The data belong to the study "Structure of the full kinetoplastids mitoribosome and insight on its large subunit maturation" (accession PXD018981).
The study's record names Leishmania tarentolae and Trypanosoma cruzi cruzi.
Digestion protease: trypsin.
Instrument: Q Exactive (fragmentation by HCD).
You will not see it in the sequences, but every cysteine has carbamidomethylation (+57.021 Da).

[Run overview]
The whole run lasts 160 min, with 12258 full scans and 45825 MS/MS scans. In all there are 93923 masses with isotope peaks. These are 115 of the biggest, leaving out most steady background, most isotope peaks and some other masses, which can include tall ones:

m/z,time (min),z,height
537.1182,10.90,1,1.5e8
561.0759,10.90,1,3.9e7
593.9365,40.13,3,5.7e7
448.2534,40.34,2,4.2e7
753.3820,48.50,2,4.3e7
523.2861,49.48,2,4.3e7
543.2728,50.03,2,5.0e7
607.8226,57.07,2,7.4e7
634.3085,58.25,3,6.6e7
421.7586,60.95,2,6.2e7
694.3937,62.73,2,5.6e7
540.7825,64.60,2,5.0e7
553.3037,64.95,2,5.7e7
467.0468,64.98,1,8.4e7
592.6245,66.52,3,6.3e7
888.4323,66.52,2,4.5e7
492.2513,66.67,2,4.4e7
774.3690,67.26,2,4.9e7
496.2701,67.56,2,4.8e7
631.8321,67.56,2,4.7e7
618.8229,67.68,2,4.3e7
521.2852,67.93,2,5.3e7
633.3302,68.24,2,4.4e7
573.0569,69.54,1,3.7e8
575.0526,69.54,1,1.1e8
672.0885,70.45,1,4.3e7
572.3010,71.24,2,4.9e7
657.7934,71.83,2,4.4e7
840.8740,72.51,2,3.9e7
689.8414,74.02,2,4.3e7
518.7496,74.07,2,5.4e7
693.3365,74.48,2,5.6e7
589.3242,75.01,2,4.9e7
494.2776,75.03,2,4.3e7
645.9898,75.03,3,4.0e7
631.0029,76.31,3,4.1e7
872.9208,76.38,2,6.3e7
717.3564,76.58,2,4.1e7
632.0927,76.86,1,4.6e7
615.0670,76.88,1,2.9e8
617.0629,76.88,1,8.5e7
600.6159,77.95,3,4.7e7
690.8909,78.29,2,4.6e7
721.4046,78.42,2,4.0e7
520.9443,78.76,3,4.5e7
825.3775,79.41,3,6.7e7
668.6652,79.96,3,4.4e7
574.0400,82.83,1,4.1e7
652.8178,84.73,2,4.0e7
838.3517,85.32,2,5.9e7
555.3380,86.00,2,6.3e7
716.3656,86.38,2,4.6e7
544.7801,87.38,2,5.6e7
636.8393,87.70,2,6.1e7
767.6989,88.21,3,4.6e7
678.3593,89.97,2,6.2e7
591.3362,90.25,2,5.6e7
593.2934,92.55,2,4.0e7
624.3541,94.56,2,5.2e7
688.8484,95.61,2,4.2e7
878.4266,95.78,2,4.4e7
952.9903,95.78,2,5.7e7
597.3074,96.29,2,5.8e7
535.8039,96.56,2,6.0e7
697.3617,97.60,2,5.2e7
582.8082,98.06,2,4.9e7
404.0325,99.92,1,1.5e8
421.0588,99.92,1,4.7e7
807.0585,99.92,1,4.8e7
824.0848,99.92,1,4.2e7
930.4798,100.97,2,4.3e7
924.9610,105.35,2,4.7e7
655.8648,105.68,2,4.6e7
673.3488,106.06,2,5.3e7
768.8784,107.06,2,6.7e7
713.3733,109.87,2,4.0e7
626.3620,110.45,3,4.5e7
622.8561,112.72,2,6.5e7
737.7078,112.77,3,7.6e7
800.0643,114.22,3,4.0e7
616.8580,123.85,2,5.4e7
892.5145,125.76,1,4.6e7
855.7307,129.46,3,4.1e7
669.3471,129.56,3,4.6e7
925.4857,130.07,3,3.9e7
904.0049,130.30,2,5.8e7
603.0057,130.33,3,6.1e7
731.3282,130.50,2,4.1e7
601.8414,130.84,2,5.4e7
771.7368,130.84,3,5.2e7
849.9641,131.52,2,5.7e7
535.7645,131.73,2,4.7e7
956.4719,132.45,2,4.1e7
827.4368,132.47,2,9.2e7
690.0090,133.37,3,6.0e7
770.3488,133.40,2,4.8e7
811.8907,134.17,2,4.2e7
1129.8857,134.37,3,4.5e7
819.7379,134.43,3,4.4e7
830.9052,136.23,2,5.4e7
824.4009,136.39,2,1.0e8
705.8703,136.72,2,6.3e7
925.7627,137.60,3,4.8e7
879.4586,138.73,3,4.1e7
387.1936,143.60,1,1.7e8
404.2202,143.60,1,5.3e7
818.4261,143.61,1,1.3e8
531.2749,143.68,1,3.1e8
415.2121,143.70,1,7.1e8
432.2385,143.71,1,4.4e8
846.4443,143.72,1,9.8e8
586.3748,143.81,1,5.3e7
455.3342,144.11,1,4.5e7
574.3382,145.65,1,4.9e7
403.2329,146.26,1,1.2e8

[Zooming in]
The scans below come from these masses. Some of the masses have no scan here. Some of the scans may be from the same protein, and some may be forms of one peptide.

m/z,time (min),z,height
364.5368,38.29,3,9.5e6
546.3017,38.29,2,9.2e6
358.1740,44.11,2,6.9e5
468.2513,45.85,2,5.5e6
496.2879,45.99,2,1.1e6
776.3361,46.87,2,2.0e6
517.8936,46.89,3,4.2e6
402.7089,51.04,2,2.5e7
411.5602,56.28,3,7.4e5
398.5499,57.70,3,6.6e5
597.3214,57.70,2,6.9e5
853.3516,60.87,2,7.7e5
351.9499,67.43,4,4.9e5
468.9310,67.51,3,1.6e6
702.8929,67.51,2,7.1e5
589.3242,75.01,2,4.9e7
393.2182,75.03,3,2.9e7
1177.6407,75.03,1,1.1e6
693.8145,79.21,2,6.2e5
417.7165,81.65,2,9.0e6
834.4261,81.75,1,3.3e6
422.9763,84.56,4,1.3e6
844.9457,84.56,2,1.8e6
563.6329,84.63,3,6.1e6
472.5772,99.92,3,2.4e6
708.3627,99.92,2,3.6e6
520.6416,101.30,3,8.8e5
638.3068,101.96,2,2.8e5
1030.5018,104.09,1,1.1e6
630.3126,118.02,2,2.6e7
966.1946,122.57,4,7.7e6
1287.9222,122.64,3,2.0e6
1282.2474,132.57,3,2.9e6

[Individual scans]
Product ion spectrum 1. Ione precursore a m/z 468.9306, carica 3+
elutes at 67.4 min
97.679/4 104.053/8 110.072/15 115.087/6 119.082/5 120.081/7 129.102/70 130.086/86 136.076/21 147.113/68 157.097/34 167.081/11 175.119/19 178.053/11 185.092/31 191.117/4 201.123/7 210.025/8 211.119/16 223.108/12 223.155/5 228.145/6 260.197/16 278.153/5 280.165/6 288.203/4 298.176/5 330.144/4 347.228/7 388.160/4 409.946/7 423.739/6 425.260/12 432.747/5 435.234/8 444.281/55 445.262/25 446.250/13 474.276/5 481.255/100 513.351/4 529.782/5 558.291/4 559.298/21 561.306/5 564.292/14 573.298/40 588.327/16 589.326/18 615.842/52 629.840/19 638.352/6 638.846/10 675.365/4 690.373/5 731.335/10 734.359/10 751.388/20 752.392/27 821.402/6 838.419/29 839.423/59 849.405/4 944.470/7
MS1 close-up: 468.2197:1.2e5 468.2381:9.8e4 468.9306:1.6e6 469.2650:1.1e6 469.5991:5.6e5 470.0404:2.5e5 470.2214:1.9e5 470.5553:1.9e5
Top hit: ARAFIMRDPSLK
How sure: 0.99
Source protein: Uncharacterized protein (LtaPh_2409100, A0A640KI98)
Ions assigned: imm(M) at 104.053; imm(F) at 120.081; y1-18 at 129.102; y1-17 at 130.086; y1 at 147.113; internal PS-28 at 157.097; internal PS-18 at 167.081; internal PS at 185.092; internal SL at 201.123; b2-17 at 211.119; b2 at 228.145; y2 at 260.197; internal PSL-18 at 280.165; internal PSL at 298.176; y3 at 347.228; b7^2 at 423.739; y4 at 444.281; b4 at 446.250; b8^2 at 481.255; b9^2 at 529.782; b10-18^2 at 564.292; b10^2 at 573.298; y10^2 at 589.326; b11^2 at 629.840; b6 at 690.373; b8-17 at 944.470

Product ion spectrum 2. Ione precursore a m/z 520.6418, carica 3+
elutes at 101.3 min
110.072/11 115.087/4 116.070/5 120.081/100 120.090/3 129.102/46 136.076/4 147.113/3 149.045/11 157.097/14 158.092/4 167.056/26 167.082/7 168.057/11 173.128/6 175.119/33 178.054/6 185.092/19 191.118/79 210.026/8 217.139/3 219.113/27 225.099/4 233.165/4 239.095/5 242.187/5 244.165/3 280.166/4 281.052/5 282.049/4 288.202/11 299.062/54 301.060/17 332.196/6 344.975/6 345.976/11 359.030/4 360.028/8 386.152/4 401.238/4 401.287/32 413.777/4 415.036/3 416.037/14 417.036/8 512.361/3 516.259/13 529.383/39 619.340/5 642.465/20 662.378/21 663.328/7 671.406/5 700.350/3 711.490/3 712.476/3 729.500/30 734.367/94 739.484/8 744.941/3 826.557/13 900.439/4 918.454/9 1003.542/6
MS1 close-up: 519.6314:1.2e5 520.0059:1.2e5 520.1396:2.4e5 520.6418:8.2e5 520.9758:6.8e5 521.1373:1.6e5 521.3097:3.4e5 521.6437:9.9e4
Top hit: AFIMRDPSLKILR
How sure: 0.99
Source protein: Uncharacterized protein (LtaPh_2409100, A0A640KI98)
Ions assigned: imm(F) at 120.081; internal PS-28 at 157.097; y1-17 at 158.092; internal PS-18 at 167.082; y1 at 175.119; internal PS at 185.092; a2 at 191.118; b2 at 219.113; internal LK at 242.187; y2 at 288.202; b3 at 332.196; y3 at 401.287; y7^2 at 413.777; y4-17 at 512.361; internal IMRD at 516.259; y4 at 529.383; b5 at 619.340; y5 at 642.465; y11^2 at 671.406; y6-18 at 711.490; y6-17 at 712.476; y6 at 729.500; b6 at 734.367; y12^2 at 744.941; y7 at 826.557; b8-18 at 900.439; b8 at 918.454

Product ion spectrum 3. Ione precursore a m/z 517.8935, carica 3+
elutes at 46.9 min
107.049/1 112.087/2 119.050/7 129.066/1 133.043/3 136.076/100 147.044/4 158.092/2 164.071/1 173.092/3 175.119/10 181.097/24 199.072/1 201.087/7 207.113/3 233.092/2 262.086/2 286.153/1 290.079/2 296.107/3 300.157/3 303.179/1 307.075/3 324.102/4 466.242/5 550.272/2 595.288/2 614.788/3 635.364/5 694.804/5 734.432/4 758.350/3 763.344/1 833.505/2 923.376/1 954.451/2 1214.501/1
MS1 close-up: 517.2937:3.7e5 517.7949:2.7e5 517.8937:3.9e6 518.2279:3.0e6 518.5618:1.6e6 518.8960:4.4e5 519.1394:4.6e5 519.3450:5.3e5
Top hit: YCEQGRYEYQR
How sure: 0.99
Source protein: Uncharacterized protein (LtaPh_2409100, A0A640KI98)
Ions assigned: imm(R-17) at 112.087; imm(C(cam)) at 133.043; imm(Y) at 136.076; y1-17 at 158.092; y1 at 175.119; internal CE-28 at 262.086; y2-17 at 286.153; internal CE at 290.079; a2 at 296.107; y2 at 303.179; b2 at 324.102; y3 at 466.242; y8^2 at 550.272; y4 at 595.288; y9^2 at 614.788; y10^2 at 694.804; y5 at 758.350; y7-17 at 954.451

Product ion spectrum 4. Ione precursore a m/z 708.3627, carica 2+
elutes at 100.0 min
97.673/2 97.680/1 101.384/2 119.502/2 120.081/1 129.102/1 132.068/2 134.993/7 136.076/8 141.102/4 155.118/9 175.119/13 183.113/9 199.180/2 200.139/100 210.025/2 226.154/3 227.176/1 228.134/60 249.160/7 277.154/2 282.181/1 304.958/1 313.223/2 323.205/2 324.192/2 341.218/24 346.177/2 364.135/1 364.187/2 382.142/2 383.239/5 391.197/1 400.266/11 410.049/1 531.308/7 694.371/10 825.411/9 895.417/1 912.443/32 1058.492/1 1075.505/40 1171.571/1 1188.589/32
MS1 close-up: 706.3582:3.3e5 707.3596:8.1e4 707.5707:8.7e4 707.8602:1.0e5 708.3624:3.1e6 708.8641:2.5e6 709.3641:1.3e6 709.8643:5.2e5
Top hit: NILYSMYMPKR
How sure: 0.99
Source protein: Uncharacterized protein (LtaPh_2409100, A0A640KI98)
Ions assigned: imm(Y) at 136.076; y1 at 175.119; internal IL-28 at 199.180; a2 at 200.139; internal PK at 226.154; internal IL at 227.176; b2 at 228.134; internal LY-28 at 249.160; internal LY at 277.154; a3 at 313.223; b3-18 at 323.205; b3-17 at 324.192; b3 at 341.218; internal LYS-18 at 346.177; internal YSM-18 at 364.135; internal LYS at 364.187; internal YSM at 382.142; y3-17 at 383.239; y3 at 400.266; y4 at 531.308; y5 at 694.371; y6 at 825.411; y7-17 at 895.417; y7 at 912.443; y8 at 1075.505; y9-17 at 1171.571; y9 at 1188.589

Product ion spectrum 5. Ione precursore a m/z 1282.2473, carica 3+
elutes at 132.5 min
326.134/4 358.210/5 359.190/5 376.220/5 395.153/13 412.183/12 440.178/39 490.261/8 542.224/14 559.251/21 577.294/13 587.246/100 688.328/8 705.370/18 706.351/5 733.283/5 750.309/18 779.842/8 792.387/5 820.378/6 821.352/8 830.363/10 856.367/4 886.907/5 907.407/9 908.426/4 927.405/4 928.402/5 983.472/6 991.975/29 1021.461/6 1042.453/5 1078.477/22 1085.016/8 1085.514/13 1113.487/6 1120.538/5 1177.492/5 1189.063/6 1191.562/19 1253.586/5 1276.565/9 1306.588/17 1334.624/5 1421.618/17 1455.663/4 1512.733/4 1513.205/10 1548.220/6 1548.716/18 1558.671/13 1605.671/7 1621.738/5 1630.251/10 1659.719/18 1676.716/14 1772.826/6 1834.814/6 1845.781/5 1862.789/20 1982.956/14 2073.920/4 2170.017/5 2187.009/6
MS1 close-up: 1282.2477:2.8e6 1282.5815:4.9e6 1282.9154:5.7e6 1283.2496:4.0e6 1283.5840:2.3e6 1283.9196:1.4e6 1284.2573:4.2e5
Top hit: [Gln->pyro-Glu]-QVDNFYANNQYQHAWPLLTHDDLGNSDQSNQTK
How sure: 0.99
Source protein: Uncharacterized protein (LtaPh_2409100, A0A640KI98)
Ions assigned: b3 at 326.134; y3-18 at 358.210; y3-17 at 359.190; y3 at 376.220; a4 at 412.183; b4 at 440.178; y4 at 490.261; a5 at 559.251; y5 at 577.294; b5 at 587.246; y6-17 at 688.328; b6-17 at 733.283; b6 at 750.309; y14^2 at 779.842; y7 at 820.378; b7 at 821.352; y15^2 at 830.363; y16^2 at 886.907; y8 at 907.407; y18-17^2 at 983.472; y18^2 at 991.975; y9 at 1021.461; y10 at 1078.477; y19^2 at 1085.016; y19^2 isotope at 1085.514; y20^2 at 1120.538; b10 at 1177.492; y21^2 at 1189.063; y11 at 1191.562; precursor-17^3 at 1276.565; y12 at 1306.588; y23^2 at 1334.624; y13 at 1421.618; y25^2 at 1455.663; y27^2 at 1548.220; y27^2 isotope at 1548.716; y14 at 1558.671; b13 at 1605.671; y15 at 1659.719; b14 at 1676.716; b15-17 at 1845.781; b15 at 1862.789; y18 at 1982.956

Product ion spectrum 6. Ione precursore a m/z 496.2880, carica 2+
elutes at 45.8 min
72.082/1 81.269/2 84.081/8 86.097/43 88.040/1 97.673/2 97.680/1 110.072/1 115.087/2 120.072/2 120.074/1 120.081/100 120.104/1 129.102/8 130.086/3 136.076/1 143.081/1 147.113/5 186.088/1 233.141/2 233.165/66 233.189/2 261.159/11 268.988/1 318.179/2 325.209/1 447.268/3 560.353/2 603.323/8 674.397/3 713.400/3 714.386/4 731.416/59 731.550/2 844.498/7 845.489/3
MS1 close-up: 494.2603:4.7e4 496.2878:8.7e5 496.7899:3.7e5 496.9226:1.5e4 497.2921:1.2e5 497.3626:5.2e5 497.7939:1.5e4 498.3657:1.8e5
Top hit: FLGNIRGSK
How sure: 0.99
Source protein: Uncharacterized protein (LtaPh_2409100, A0A640KI98)
Ions assigned: imm(K-17) at 84.081; imm(L/I) at 86.097; imm(F) at 120.081; y1-18 at 129.102; y1-17 at 130.086; y1 at 147.113; a2 at 233.165; b2 at 261.159; b3 at 318.179; y4 at 447.268; y5 at 560.353; y6 at 674.397; y7-18 at 713.400; y7-17 at 714.386; y7 at 731.416; y8 at 844.498

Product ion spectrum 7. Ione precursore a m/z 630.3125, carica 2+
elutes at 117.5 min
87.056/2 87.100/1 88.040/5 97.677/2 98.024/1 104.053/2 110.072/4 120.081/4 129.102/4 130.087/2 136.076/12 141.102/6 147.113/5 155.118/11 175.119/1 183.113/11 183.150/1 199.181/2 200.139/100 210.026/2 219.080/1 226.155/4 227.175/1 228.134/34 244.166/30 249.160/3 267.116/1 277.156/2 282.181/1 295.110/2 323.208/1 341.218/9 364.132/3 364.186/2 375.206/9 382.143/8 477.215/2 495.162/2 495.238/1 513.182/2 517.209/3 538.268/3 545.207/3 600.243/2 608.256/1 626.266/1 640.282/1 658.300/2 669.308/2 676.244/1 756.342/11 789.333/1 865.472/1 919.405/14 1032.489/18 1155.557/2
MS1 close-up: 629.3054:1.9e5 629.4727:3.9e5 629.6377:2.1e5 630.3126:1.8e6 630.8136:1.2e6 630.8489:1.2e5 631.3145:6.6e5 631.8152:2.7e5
Compared with scan 4, the neutral mass is about 156.10 Da lighter. Shared peaks include that scan's b2 and b3. Moved by the same mass: that scan's y3 to 244.166 (y2 here), y4 to 375.206 (y3 here), y5 to 538.268 (y4 here), y6 to 669.308 (y5 here), y7 to 756.342 (y6 here).
Top hit: NILYSMYMPK
How sure: 0.99
Source protein: Uncharacterized protein (LtaPh_2409100, A0A640KI98)
Ions assigned: a1 at 87.056; imm(M) at 104.053; y1-18 at 129.102; y1-17 at 130.087; imm(Y) at 136.076; y1 at 147.113; internal IL-28 at 199.181; a2 at 200.139; internal SM at 219.080; y2-18 at 226.155; internal IL at 227.175; b2 at 228.134; y2 at 244.166; internal LY-28 at 249.160; internal MY-28 at 267.116; internal LY at 277.156; internal MY at 295.110; b3-18 at 323.208; b3 at 341.218; internal YSM-18 at 364.132; internal LYS at 364.186; y3 at 375.206; internal YSM at 382.143; internal SMYM at 513.182; y4 at 538.268; internal YSMY at 545.207; y5 at 669.308; y6 at 756.342; y7 at 919.405; y8 at 1032.489

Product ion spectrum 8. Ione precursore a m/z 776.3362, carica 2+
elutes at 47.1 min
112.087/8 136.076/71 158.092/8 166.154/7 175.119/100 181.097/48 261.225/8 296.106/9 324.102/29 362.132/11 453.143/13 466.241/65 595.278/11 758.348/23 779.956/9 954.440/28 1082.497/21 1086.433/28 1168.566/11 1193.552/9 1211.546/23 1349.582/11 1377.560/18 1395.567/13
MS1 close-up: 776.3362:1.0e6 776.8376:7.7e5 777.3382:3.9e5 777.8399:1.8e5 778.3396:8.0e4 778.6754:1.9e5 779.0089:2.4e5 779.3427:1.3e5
The same neutral mass as scan 3, in a different charge state and at about the same time. The peaks in common include scan 3's b2, y1, y3, y4 and y5.
Top hit: YCEQGRYEYQR
How sure: 0.99
Source protein: Uncharacterized protein (LtaPh_2409100, A0A640KI98)
Ions assigned: imm(R-17) at 112.087; imm(Y) at 136.076; y1-17 at 158.092; y1 at 175.119; a2 at 296.106; b2 at 324.102; b3 at 453.143; y3 at 466.241; y4 at 595.278; y5 at 758.348; y7-17 at 954.440; y8-17 at 1082.497; b8 at 1086.433; y9-17 at 1211.546; b10 at 1377.560

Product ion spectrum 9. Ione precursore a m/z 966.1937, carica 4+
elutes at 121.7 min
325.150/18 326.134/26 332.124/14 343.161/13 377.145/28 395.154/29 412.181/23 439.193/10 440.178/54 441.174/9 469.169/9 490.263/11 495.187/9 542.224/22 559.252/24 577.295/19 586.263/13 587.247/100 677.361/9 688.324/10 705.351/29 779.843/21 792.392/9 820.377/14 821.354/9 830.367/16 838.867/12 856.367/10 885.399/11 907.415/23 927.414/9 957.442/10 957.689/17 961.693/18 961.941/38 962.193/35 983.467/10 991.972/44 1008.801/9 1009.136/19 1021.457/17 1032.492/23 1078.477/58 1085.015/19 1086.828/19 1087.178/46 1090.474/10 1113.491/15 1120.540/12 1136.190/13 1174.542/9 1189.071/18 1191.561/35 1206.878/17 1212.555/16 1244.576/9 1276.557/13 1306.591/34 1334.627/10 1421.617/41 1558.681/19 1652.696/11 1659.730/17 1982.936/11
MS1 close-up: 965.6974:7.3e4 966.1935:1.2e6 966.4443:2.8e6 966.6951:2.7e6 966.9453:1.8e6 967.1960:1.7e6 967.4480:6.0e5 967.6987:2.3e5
Against scan 5, this peptide measures about 17.03 Da heavier. The peaks in common include that scan's y15, y15^2, y18, y18^2, y19^2, y20^2, y21^2 and y23^2. Shifted by that mass: that scan's b3 to 343.161.
Top hit: QVDNFYANNQYQHAWPLLTHDDLGNSDQSNQTK
How sure: 0.99
Source protein: Uncharacterized protein (LtaPh_2409100, A0A640KI98)
Ions assigned: b3-18 at 325.150; b3-17 at 326.134; b3 at 343.161; internal DNF at 377.145; b4-18 at 439.193; b4-17 at 440.178; internal THDD at 469.169; y4 at 490.263; y5 at 577.295; b5-18 at 586.263; b5-17 at 587.247; internal PLLTHD at 677.361; y6-17 at 688.324; y6 at 705.351; y14^2 at 779.843; y7 at 820.377; b7-17 at 821.354; y15^2 at 830.367; b14-17^2 at 838.867; y8 at 907.415; precursor-18^4 at 961.693; precursor-17^4 at 961.941; precursor-17^4 isotope at 962.193; y18-17^2 at 983.467; y18^2 at 991.972; y26^3 at 1008.801; y26^3 isotope at 1009.136; y9 at 1021.457; y27^3 at 1032.492; y10 at 1078.477; y19^2 at 1085.015; y28^3 at 1086.828; y20^2 at 1120.540; y11-17 at 1174.542; y21^2 at 1189.071; y11 at 1191.561; b20-17^2 at 1212.555; y22-17^2 at 1244.576; y12 at 1306.591; y23^2 at 1334.627; y13 at 1421.617; y14 at 1558.681; y15 at 1659.730; y18 at 1982.936

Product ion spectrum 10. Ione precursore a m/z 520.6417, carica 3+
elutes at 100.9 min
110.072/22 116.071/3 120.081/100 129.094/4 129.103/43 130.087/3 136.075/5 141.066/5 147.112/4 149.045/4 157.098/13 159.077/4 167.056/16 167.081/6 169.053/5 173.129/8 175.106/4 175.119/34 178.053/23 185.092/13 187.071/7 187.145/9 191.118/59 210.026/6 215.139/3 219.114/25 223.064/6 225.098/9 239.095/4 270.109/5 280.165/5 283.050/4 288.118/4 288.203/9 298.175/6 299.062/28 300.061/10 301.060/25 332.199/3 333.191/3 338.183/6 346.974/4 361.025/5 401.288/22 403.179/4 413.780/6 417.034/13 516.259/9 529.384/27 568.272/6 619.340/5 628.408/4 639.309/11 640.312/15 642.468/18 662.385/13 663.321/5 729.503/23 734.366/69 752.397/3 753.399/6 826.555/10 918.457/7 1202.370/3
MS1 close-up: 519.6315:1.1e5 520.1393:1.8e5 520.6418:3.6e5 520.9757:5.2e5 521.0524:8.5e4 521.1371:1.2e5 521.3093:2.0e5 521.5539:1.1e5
Same precursor as scan 2 and at about the same time. Recurring here: scan 2's y1, y2, y3, y4, y5, y6, y7 and y7^2.
Top hit: AFIMRDPSLKILR
How sure: 0.99
Source protein: Uncharacterized protein (LtaPh_2409100, A0A640KI98)
Ions assigned: imm(F) at 120.081; internal PS-28 at 157.098; internal PS-18 at 167.081; y1 at 175.119; internal PS at 185.092; a2 at 191.118; b2 at 219.114; internal PSL-18 at 280.165; y2 at 288.203; internal PSL at 298.175; b3 at 332.199; y3 at 401.288; internal MRD at 403.179; y7^2 at 413.780; internal IMRD at 516.259; y4 at 529.384; b5 at 619.340; y5 at 642.468; y6 at 729.503; b6 at 734.366; y7 at 826.555; b8 at 918.457

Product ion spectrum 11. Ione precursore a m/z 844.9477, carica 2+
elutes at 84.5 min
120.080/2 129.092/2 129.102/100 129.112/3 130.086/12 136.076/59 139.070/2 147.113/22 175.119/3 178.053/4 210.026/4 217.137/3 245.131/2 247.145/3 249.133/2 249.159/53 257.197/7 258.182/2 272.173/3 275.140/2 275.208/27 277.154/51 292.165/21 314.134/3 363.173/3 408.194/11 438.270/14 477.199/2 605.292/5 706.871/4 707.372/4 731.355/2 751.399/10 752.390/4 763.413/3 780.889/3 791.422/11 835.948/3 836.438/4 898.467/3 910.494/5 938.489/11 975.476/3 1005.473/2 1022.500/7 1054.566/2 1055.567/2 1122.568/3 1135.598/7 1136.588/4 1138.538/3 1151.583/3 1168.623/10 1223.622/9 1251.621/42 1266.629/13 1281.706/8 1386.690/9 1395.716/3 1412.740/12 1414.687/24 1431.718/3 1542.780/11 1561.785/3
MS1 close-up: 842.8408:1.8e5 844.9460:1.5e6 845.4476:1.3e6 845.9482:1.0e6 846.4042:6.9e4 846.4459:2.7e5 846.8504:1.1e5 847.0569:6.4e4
Top hit: YLMINRFPSEYKK
How sure: 0.99
Source protein: Uncharacterized protein (LtaPh_2409100, A0A640KI98)
Ions assigned: imm(F) at 120.080; y1-18 at 129.102; imm(R) at 129.112; y1-17 at 130.086; imm(Y) at 136.076; y1 at 147.113; internal LM-28 at 217.137; internal LM at 245.131; a2 at 249.159; y2-18 at 257.197; y2-17 at 258.182; y2 at 275.208; b2 at 277.154; internal YK at 292.165; internal PSE at 314.134; b3 at 408.194; y3 at 438.270; internal PSEY at 477.199; internal PSEYK at 605.292; y11^2 at 706.871; y11^2 isotope at 707.372; y6 at 751.399; y12^2 at 763.413; b6 at 791.422; precursor-18^2 at 835.948; precursor-17^2 at 836.438; y7 at 898.467; a7 at 910.494; b7 at 938.489; y8 at 1054.566; y8 isotope at 1055.567; b9 at 1122.568; y9-17 at 1151.583; y9 at 1168.623; a10 at 1223.622; b10 at 1251.621; y10 at 1281.706; a11 at 1386.690; y11-17 at 1395.716; y11 at 1412.740; b11 at 1414.687; b12 at 1542.780

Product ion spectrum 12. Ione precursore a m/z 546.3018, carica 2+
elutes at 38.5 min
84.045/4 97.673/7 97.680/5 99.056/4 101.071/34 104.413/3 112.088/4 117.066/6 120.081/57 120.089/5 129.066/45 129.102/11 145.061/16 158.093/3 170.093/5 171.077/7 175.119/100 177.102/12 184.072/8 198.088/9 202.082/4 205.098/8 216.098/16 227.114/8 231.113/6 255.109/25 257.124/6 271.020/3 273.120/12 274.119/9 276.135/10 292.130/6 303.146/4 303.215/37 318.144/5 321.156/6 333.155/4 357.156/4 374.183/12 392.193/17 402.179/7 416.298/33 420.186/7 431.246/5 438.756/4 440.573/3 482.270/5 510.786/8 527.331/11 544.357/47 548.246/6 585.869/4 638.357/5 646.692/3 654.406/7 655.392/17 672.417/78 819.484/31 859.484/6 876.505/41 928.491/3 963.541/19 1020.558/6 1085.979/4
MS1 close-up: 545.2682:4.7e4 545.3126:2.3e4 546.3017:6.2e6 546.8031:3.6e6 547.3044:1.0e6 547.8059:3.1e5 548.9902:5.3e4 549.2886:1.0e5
Top hit: AGSGFQQLKR
How sure: 0.99
Source protein: Uncharacterized protein (LtaPh_2409100, A0A640KI98)
Ions assigned: imm(Q-17) at 84.045; a2 at 101.071; imm(R-17) at 112.088; internal GS-28 at 117.066; imm(F) at 120.081; b2 at 129.066; internal GS at 145.061; y1-17 at 158.093; y1 at 175.119; internal GF-28 at 177.102; internal GSG-18 at 184.072; b3-18 at 198.088; internal GSG at 202.082; internal GF at 205.098; b3 at 216.098; b4-18 at 255.109; internal QQ at 257.124; b4 at 273.120; internal SGF-18 at 274.119; internal FQ at 276.135; internal SGF at 292.130; y2 at 303.215; internal GFQ at 333.155; a5 at 392.193; b5-18 at 402.179; y3 at 416.298; b5 at 420.186; y7^2 at 438.756; y8^2 at 482.270; y9^2 at 510.786; y4-17 at 527.331; y4 at 544.357; b6 at 548.246; y5-17 at 655.392; y5 at 672.417; y6 at 819.484; y7-17 at 859.484; y7 at 876.505; y8 at 963.541; y9 at 1020.558

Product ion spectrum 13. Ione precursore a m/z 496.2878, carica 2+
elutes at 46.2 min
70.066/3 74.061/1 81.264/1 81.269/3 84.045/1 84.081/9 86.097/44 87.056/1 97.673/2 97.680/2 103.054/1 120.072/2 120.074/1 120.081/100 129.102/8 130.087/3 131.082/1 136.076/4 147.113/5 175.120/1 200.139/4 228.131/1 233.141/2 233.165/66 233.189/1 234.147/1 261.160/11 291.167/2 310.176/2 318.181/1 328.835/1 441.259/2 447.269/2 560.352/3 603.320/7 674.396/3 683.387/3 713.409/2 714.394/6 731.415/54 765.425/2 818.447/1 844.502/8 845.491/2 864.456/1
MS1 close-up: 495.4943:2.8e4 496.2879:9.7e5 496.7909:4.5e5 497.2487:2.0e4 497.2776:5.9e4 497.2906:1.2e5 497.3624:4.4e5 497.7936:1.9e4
Same precursor as scan 6 and at about the same time. Recurring here: scan 6's b2, b3, y1, y4, y5, y6, y7 and y8.
Top hit: FLGNIRGSK
How sure: 0.99
Source protein: Uncharacterized protein (LtaPh_2409100, A0A640KI98)
Ions assigned: imm(K-17) at 84.081; imm(L/I) at 86.097; imm(N) at 87.056; imm(F) at 120.081; y1-18 at 129.102; y1-17 at 130.087; y1 at 147.113; a2 at 233.165; y2 at 234.147; b2 at 261.160; y3 at 291.167; b3 at 318.181; internal GNIR at 441.259; y4 at 447.269; y5 at 560.352; y6 at 674.396; y7-18 at 713.409; y7-17 at 714.394; y7 at 731.415; y8 at 844.502

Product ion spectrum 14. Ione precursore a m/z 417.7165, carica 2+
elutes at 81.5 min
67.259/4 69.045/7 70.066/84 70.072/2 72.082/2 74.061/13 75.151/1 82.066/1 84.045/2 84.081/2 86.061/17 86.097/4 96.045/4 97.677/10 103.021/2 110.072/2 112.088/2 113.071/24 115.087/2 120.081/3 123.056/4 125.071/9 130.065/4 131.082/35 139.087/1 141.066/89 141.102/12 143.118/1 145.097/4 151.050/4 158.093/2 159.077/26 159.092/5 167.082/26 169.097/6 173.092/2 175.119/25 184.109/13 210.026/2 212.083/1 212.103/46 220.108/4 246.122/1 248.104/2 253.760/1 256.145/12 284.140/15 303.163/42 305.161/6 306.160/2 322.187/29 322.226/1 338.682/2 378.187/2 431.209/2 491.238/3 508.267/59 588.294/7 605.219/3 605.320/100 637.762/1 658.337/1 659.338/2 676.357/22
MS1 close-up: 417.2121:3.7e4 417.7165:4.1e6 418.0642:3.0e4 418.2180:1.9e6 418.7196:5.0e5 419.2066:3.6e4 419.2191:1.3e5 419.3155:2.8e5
Top hit: GTAPWFR
How sure: 0.99
Source protein: Uncharacterized protein (LtaPh_2409100, A0A640KI98)
Ions assigned: imm(P) at 70.066; imm(T) at 74.061; imm(R-17) at 112.088; imm(F) at 120.081; a2 at 131.082; b2-18 at 141.066; internal AP-28 at 141.102; internal TA-28 at 145.097; y1-17 at 158.093; b2 at 159.077; imm(W) at 159.092; internal AP at 169.097; internal TA at 173.092; y1 at 175.119; b3-18 at 212.103; internal PW-28 at 256.145; internal PW at 284.140; y4^2 at 303.163; y2-17 at 305.161; y2 at 322.187; y5^2 at 338.682; internal PWF at 431.209; y3-17 at 491.238; y3 at 508.267; y4-17 at 588.294; y4 at 605.320; y5 at 676.357

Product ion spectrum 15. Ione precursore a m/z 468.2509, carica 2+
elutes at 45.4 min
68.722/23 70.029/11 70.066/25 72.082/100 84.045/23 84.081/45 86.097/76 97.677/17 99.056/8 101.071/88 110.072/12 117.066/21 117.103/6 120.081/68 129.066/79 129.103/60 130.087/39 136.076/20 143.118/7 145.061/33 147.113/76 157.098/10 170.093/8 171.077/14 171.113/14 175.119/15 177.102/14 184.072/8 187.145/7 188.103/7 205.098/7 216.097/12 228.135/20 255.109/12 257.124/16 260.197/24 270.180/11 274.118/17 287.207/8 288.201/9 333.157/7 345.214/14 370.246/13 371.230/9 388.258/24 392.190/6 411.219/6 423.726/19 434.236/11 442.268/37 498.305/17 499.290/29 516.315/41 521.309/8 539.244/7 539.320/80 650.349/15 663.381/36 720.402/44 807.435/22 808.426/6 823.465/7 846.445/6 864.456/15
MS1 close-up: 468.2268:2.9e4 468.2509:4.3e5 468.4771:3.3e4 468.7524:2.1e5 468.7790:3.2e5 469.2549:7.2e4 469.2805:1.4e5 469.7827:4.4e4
Against scan 12, this peptide measures about 156.10 Da lighter. Recurring here: that scan's b2 and b3. Moved by the same mass: scan 12's y2 to 147.113 (y1 here), y3 to 260.197 (y2 here), y4 to 388.258 (y3 here), y5 to 516.315 (y4 here), y6 to 663.381 (y5 here).
Top hit: AGSGFQQLK
How sure: 0.99
Source protein: Uncharacterized protein (LtaPh_2409100, A0A640KI98)
Ions assigned: imm(Q-17) at 84.045; imm(K-17) at 84.081; imm(L/I) at 86.097; a2 at 101.071; internal GS-28 at 117.066; imm(F) at 120.081; b2 at 129.066; y1-18 at 129.103; y1-17 at 130.087; internal GS at 145.061; y1 at 147.113; internal GF-28 at 177.102; a3 at 188.103; internal GF at 205.098; b3 at 216.097; b4-18 at 255.109; internal QQ at 257.124; y2 at 260.197; internal GFQ at 333.157; y3-18 at 370.246; y3-17 at 371.230; y3 at 388.258; y8-18^2 at 423.726; y4-18 at 498.305; y4-17 at 499.290; y4 at 516.315; y5 at 663.381; y6 at 720.402; y7 at 807.435; y8-18 at 846.445; y8 at 864.456
Probably co-isolated: LGVQPPPTK, charge 2, m/z 468.78; its peaks: b2 at 171.113; b3 at 270.180; y3 at 345.214; y4 at 442.268; y5 at 539.320; y8 at 823.465

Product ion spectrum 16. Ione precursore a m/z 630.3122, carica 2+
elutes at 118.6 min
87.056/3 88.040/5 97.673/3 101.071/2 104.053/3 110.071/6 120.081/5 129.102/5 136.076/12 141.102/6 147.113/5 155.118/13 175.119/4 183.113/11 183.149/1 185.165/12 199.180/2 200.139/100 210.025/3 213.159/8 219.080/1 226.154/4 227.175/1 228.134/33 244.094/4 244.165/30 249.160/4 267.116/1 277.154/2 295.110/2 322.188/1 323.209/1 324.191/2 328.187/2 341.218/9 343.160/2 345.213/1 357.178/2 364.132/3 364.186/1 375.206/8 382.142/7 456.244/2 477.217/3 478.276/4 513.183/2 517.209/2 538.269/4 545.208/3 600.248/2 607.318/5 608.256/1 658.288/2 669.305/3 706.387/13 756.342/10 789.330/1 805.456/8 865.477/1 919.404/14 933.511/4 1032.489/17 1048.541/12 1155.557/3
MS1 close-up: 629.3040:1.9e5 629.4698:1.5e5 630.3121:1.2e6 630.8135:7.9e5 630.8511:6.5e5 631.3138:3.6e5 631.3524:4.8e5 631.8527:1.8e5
The same precursor as scan 7. The peaks in common include scan 7's y1, y2, y3, y4, y5, y6, y7 and y8.
Top hit: NILYSMYMPK
How sure: 0.99
Source protein: Uncharacterized protein (LtaPh_2409100, A0A640KI98)
Ions assigned: a1 at 87.056; imm(M) at 104.053; y1-18 at 129.102; imm(Y) at 136.076; y1 at 147.113; internal IL-28 at 199.180; a2 at 200.139; internal SM at 219.080; y2-18 at 226.154; internal IL at 227.175; b2 at 228.134; y2 at 244.165; internal LY-28 at 249.160; internal MY-28 at 267.116; internal LY at 277.154; internal MY at 295.110; b3-18 at 323.209; b3-17 at 324.191; b3 at 341.218; internal YSM-18 at 364.132; internal LYS at 364.186; y3 at 375.206; internal YSM at 382.142; internal SMYM at 513.183; y4 at 538.269; internal YSMY at 545.208; y5 at 669.305; y6 at 756.342; y7 at 919.404; y8 at 1032.489
Probably co-isolated: VLDQVVEGVFR, charge 2, m/z 630.85; its peaks: y1 at 175.119; b2 at 213.159; y2 at 322.188; b3 at 328.187; b4 at 456.244; y4 at 478.276; y5 at 607.318; y6 at 706.387; y7 at 805.456; y8 at 933.511; y9 at 1048.541

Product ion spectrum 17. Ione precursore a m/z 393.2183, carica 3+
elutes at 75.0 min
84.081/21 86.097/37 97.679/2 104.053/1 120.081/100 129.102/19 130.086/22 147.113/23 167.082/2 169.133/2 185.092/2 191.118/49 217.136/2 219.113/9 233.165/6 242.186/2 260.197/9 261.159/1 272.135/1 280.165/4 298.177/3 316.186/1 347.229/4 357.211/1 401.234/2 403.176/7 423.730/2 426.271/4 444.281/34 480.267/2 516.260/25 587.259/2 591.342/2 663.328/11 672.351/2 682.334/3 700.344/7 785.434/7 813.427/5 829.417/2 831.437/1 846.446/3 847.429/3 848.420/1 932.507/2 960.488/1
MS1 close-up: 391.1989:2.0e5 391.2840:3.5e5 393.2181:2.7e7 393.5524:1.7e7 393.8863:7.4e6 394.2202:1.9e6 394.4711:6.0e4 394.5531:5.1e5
Relative to scan 1, the neutral mass is about 227.14 Da lighter. Recurring here: that scan's y1, y2, y3 and y4. Shifted by that mass: scan 1's b4 to 219.113 (b2 here).
Top hit: AFIMRDPSLK
How sure: 0.99
Source protein: Uncharacterized protein (LtaPh_2409100, A0A640KI98)
Ions assigned: imm(K-17) at 84.081; imm(L/I) at 86.097; imm(M) at 104.053; imm(F) at 120.081; y1-18 at 129.102; y1-17 at 130.086; y1 at 147.113; internal PS-18 at 167.082; internal PS at 185.092; a2 at 191.118; b2 at 219.113; internal FI-28 at 233.165; y2-18 at 242.186; y2 at 260.197; internal FI at 261.159; internal RD at 272.135; internal PSL-18 at 280.165; internal PSL at 298.177; y3 at 347.229; internal IMR at 401.234; internal MRD at 403.176; y7^2 at 423.730; y4-18 at 426.271; y4 at 444.281; y8^2 at 480.267; internal IMRD at 516.260; y7-17 at 829.417; y7 at 846.446

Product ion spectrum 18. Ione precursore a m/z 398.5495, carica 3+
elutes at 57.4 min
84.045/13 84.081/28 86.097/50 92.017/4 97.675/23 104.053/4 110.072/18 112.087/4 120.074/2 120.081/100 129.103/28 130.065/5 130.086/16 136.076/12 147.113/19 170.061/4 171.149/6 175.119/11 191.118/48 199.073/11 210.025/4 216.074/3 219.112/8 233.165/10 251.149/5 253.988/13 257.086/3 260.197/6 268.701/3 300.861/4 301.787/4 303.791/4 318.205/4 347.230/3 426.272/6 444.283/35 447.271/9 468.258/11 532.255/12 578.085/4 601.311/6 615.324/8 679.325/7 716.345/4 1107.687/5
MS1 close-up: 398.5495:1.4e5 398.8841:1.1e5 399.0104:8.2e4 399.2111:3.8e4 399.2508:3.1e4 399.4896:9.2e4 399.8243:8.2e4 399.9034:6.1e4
Compared with scan 17, the neutral mass is about 15.99 Da heavier. The peaks in common include scan 17's b2, y1, y2, y3 and y4.
Top hit: AFIM[Oxidation]RDPSLK
How sure: 0.99
Source protein: Uncharacterized protein (LtaPh_2409100, A0A640KI98)
Ions assigned: imm(K-17) at 84.081; imm(L/I) at 86.097; imm(M) at 104.053; imm(R-17) at 112.087; imm(F) at 120.081; y1-18 at 129.103; y1-17 at 130.086; y1 at 147.113; a2 at 191.118; b2 at 219.112; y2 at 260.197; y3 at 347.230; y4-18 at 426.272; y4 at 444.283; internal IM[Oxidation]RD at 532.255

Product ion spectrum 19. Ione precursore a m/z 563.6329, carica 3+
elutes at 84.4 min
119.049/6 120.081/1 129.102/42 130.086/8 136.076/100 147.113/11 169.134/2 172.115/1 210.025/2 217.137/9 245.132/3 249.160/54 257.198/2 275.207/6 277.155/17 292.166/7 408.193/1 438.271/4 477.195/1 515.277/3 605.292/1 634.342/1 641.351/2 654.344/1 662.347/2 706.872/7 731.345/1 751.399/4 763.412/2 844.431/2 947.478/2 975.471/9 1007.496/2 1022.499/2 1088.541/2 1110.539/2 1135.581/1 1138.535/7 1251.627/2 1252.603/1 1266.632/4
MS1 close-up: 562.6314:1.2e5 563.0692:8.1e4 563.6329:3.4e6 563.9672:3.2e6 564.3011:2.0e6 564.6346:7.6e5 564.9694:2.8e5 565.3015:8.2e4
The same neutral mass as scan 11, in a different charge state and at about the same time. The peaks in common include scan 11's b3, b10, y1, y2, y3, y6, y11^2 and y12^2.
Top hit: YLMINRFPSEYKK
How sure: 0.99
Source protein: Uncharacterized protein (LtaPh_2409100, A0A640KI98)
Ions assigned: imm(F) at 120.081; y1-18 at 129.102; y1-17 at 130.086; imm(Y) at 136.076; y1 at 147.113; internal LM-28 at 217.137; internal LM at 245.132; a2 at 249.160; y2-18 at 257.198; y2 at 275.207; b2 at 277.155; internal YK at 292.166; b3 at 408.193; y3 at 438.271; internal PSEY at 477.195; internal MINR at 515.277; internal PSEYK at 605.292; y10^2 at 641.351; y5 at 654.344; y11^2 at 706.872; y6 at 751.399; y12^2 at 763.412; b10 at 1251.627

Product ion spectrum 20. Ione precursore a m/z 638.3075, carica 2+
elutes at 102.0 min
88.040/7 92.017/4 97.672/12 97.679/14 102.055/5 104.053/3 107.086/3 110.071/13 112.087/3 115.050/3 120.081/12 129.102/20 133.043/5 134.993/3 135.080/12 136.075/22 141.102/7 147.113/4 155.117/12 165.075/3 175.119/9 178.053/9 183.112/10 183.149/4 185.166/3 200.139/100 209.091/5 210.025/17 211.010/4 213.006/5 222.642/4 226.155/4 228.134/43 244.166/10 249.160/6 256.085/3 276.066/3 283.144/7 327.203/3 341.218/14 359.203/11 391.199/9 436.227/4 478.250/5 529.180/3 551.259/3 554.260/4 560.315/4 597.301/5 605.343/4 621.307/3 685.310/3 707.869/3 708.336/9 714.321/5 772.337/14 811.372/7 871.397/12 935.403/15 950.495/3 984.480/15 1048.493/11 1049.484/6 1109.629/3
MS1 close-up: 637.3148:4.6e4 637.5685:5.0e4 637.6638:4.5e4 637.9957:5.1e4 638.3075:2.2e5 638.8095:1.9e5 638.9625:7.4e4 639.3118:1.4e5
Compared with scan 7, this peptide measures about 15.99 Da heavier. Recurring here: that scan's b2, b3, y1 and y2. Moved by the same mass: scan 7's y3 to 391.199, y4 to 554.260, y5 to 685.310, y6 to 772.337, y7 to 935.403.
Top hit: NILYSMYM[Oxidation]PK
How sure: 0.99
Source protein: Uncharacterized protein (LtaPh_2409100, A0A640KI98)
Ions assigned: imm(M) at 104.053; y1-18 at 129.102; imm(Y) at 136.075; y1 at 147.113; a2 at 200.139; y2-18 at 226.155; b2 at 228.134; y2 at 244.166; y3-64 at 327.203; b3 at 341.218; y3 at 391.199; internal SMYM[Oxidation] at 529.180; y4 at 554.260; y5-64 at 621.307; y5 at 685.310; y6-64 at 708.336; y6 at 772.337; y7-64 at 871.397; y7 at 935.403; y8-64 at 984.480; y8 at 1048.493

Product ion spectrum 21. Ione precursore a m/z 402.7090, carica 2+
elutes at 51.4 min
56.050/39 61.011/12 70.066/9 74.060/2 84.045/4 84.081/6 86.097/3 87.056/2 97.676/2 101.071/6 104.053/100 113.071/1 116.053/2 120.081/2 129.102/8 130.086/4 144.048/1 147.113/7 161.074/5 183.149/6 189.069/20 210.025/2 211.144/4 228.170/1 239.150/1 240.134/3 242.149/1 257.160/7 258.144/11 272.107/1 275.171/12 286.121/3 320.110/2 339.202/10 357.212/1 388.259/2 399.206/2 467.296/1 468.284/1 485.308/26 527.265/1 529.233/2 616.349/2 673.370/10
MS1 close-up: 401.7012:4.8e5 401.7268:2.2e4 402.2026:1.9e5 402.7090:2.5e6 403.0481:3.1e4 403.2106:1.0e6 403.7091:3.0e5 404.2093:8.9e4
Top hit: MGMPIQK
How sure: 0.99
Source protein: Uncharacterized protein (LtaPh_2409100, A0A640KI98)
Ions assigned: imm(P) at 70.066; imm(Q-17) at 84.045; imm(K-17) at 84.081; imm(L/I) at 86.097; imm(Q) at 101.071; imm(M) at 104.053; y1-18 at 129.102; y1-17 at 130.086; y1 at 147.113; a2 at 161.074; internal PI-28 at 183.149; b2 at 189.069; internal PI at 211.144; internal IQ at 242.149; y2-18 at 257.160; y2-17 at 258.144; y2 at 275.171; internal GMP at 286.121; b3 at 320.110; internal PIQ at 339.202; y3 at 388.259; internal GMPI at 399.206; y4-18 at 467.296; y4-17 at 468.284; y4 at 485.308; y5 at 616.349; y6 at 673.370

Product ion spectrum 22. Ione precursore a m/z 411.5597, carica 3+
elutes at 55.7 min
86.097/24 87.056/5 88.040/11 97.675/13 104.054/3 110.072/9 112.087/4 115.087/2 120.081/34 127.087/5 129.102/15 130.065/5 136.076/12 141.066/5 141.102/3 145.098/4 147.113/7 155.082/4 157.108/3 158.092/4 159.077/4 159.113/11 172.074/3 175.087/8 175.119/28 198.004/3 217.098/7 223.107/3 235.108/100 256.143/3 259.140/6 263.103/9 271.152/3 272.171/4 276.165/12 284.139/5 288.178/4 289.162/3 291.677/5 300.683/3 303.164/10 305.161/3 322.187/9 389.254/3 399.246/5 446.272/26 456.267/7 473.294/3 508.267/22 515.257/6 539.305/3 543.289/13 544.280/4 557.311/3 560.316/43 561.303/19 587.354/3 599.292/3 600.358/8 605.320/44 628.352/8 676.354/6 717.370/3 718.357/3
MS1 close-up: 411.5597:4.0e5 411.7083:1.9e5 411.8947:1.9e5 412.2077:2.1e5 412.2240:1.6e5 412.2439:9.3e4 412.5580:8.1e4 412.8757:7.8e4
Against scan 14, this peptide measures about 398.24 Da heavier. Recurring here: scan 14's y1, y2, y3, y4, y4^2 and y5. Moved by the same mass: that scan's b2 to 557.311 (b5 here).
Top hit: RNKGTAPWFR
How sure: 0.99
Source protein: Uncharacterized protein (LtaPh_2409100, A0A640KI98)
Ions assigned: imm(N) at 87.056; imm(R-17) at 112.087; imm(F) at 120.081; y1-18 at 157.108; y1-17 at 158.092; y1 at 175.119; b2 at 271.152; y4^2 at 303.164; y2-17 at 305.161; y2 at 322.187; b3 at 399.246; b4 at 456.267; y3 at 508.267; b5-18 at 539.305; b5 at 557.311; a6 at 600.358; y4 at 605.320; b6 at 628.352; y5 at 676.354

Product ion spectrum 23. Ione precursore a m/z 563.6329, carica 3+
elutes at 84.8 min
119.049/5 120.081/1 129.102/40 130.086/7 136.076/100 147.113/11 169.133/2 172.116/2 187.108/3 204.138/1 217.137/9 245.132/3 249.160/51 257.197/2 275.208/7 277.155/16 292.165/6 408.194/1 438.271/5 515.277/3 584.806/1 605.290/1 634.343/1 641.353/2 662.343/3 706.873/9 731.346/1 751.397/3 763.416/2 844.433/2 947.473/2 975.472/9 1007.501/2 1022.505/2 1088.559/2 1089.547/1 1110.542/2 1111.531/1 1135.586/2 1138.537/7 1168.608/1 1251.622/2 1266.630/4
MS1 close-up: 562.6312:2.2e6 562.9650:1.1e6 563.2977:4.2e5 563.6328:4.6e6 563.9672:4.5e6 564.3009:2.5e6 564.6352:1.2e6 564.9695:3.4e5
Same precursor as scan 19 and at about the same time. The peaks in common include scan 19's b10, y1, y2, y3, y6, y10^2, y11^2 and y12^2.
Top hit: YLMINRFPSEYKK
How sure: 0.99
Source protein: Uncharacterized protein (LtaPh_2409100, A0A640KI98)
Ions assigned: imm(F) at 120.081; y1-18 at 129.102; y1-17 at 130.086; imm(Y) at 136.076; y1 at 147.113; internal LM-28 at 217.137; internal LM at 245.132; a2 at 249.160; y2-18 at 257.197; y2 at 275.208; b2 at 277.155; internal YK at 292.165; b3 at 408.194; y3 at 438.271; internal MINR at 515.277; y9^2 at 584.806; internal PSEYK at 605.290; y10^2 at 641.353; y11^2 at 706.873; y6 at 751.397; y12^2 at 763.416; y9 at 1168.608; b10 at 1251.622

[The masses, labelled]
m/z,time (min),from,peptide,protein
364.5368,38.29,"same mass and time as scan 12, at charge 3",AGSGFQQLKR,Uncharacterized protein (A0A640KI98)
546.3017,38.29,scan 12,AGSGFQQLKR,Uncharacterized protein (A0A640KI98)
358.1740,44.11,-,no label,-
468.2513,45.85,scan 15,AGSGFQQLK,Uncharacterized protein (A0A640KI98)
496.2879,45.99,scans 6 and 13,FLGNIRGSK,Uncharacterized protein (A0A640KI98)
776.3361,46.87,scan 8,YCEQGRYEYQR,Uncharacterized protein (A0A640KI98)
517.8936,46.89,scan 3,YCEQGRYEYQR,Uncharacterized protein (A0A640KI98)
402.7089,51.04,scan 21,MGMPIQK,Uncharacterized protein (A0A640KI98)
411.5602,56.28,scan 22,RNKGTAPWFR,Uncharacterized protein (A0A640KI98)
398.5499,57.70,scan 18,AFIM[Oxidation]RDPSLK,Uncharacterized protein (A0A640KI98)
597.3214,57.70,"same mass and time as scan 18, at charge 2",AFIM[Oxidation]RDPSLK,Uncharacterized protein (A0A640KI98)
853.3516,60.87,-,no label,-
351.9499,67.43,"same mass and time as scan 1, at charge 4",ARAFIMRDPSLK,Uncharacterized protein (A0A640KI98)
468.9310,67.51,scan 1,ARAFIMRDPSLK,Uncharacterized protein (A0A640KI98)
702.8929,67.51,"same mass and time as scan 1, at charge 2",ARAFIMRDPSLK,Uncharacterized protein (A0A640KI98)
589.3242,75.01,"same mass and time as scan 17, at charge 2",AFIMRDPSLK,Uncharacterized protein (A0A640KI98)
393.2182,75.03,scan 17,AFIMRDPSLK,Uncharacterized protein (A0A640KI98)
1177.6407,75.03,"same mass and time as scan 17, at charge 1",AFIMRDPSLK,Uncharacterized protein (A0A640KI98)
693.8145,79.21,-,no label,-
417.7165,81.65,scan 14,GTAPWFR,Uncharacterized protein (A0A640KI98)
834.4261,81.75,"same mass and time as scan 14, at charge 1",GTAPWFR,Uncharacterized protein (A0A640KI98)
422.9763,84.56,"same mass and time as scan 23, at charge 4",YLMINRFPSEYKK,Uncharacterized protein (A0A640KI98)
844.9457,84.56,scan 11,YLMINRFPSEYKK,Uncharacterized protein (A0A640KI98)
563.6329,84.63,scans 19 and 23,YLMINRFPSEYKK,Uncharacterized protein (A0A640KI98)
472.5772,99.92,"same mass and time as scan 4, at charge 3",NILYSMYMPKR,Uncharacterized protein (A0A640KI98)
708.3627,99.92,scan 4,NILYSMYMPKR,Uncharacterized protein (A0A640KI98)
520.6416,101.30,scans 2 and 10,AFIMRDPSLKILR,Uncharacterized protein (A0A640KI98)
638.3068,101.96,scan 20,NILYSMYM[Oxidation]PK,Uncharacterized protein (A0A640KI98)
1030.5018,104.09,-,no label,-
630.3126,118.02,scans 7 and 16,NILYSMYMPK,Uncharacterized protein (A0A640KI98)
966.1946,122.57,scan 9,QVDNFYANNQYQHAWPLLTHDDLGNSDQSNQTK,Uncharacterized protein (A0A640KI98)
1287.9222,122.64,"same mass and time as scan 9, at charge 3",QVDNFYANNQYQHAWPLLTHDDLGNSDQSNQTK,Uncharacterized protein (A0A640KI98)
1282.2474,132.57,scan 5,[Gln->pyro-Glu]-QVDNFYANNQYQHAWPLLTHDDLGNSDQSNQTK,Uncharacterized protein (A0A640KI98)

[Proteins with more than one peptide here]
- Scans 1, 2, 3, 4, 5, 6, 7, 8, 9, 10, 11, 12, 13, 14, 15, 16, 17, 18, 19, 20, 21, 22 and 23: 14 peptides of Uncharacterized protein (LtaPh_2409100, A0A640KI98). These scans cover residues 15-46, 52-104, 113-136 and 141-149 of its 811 residues.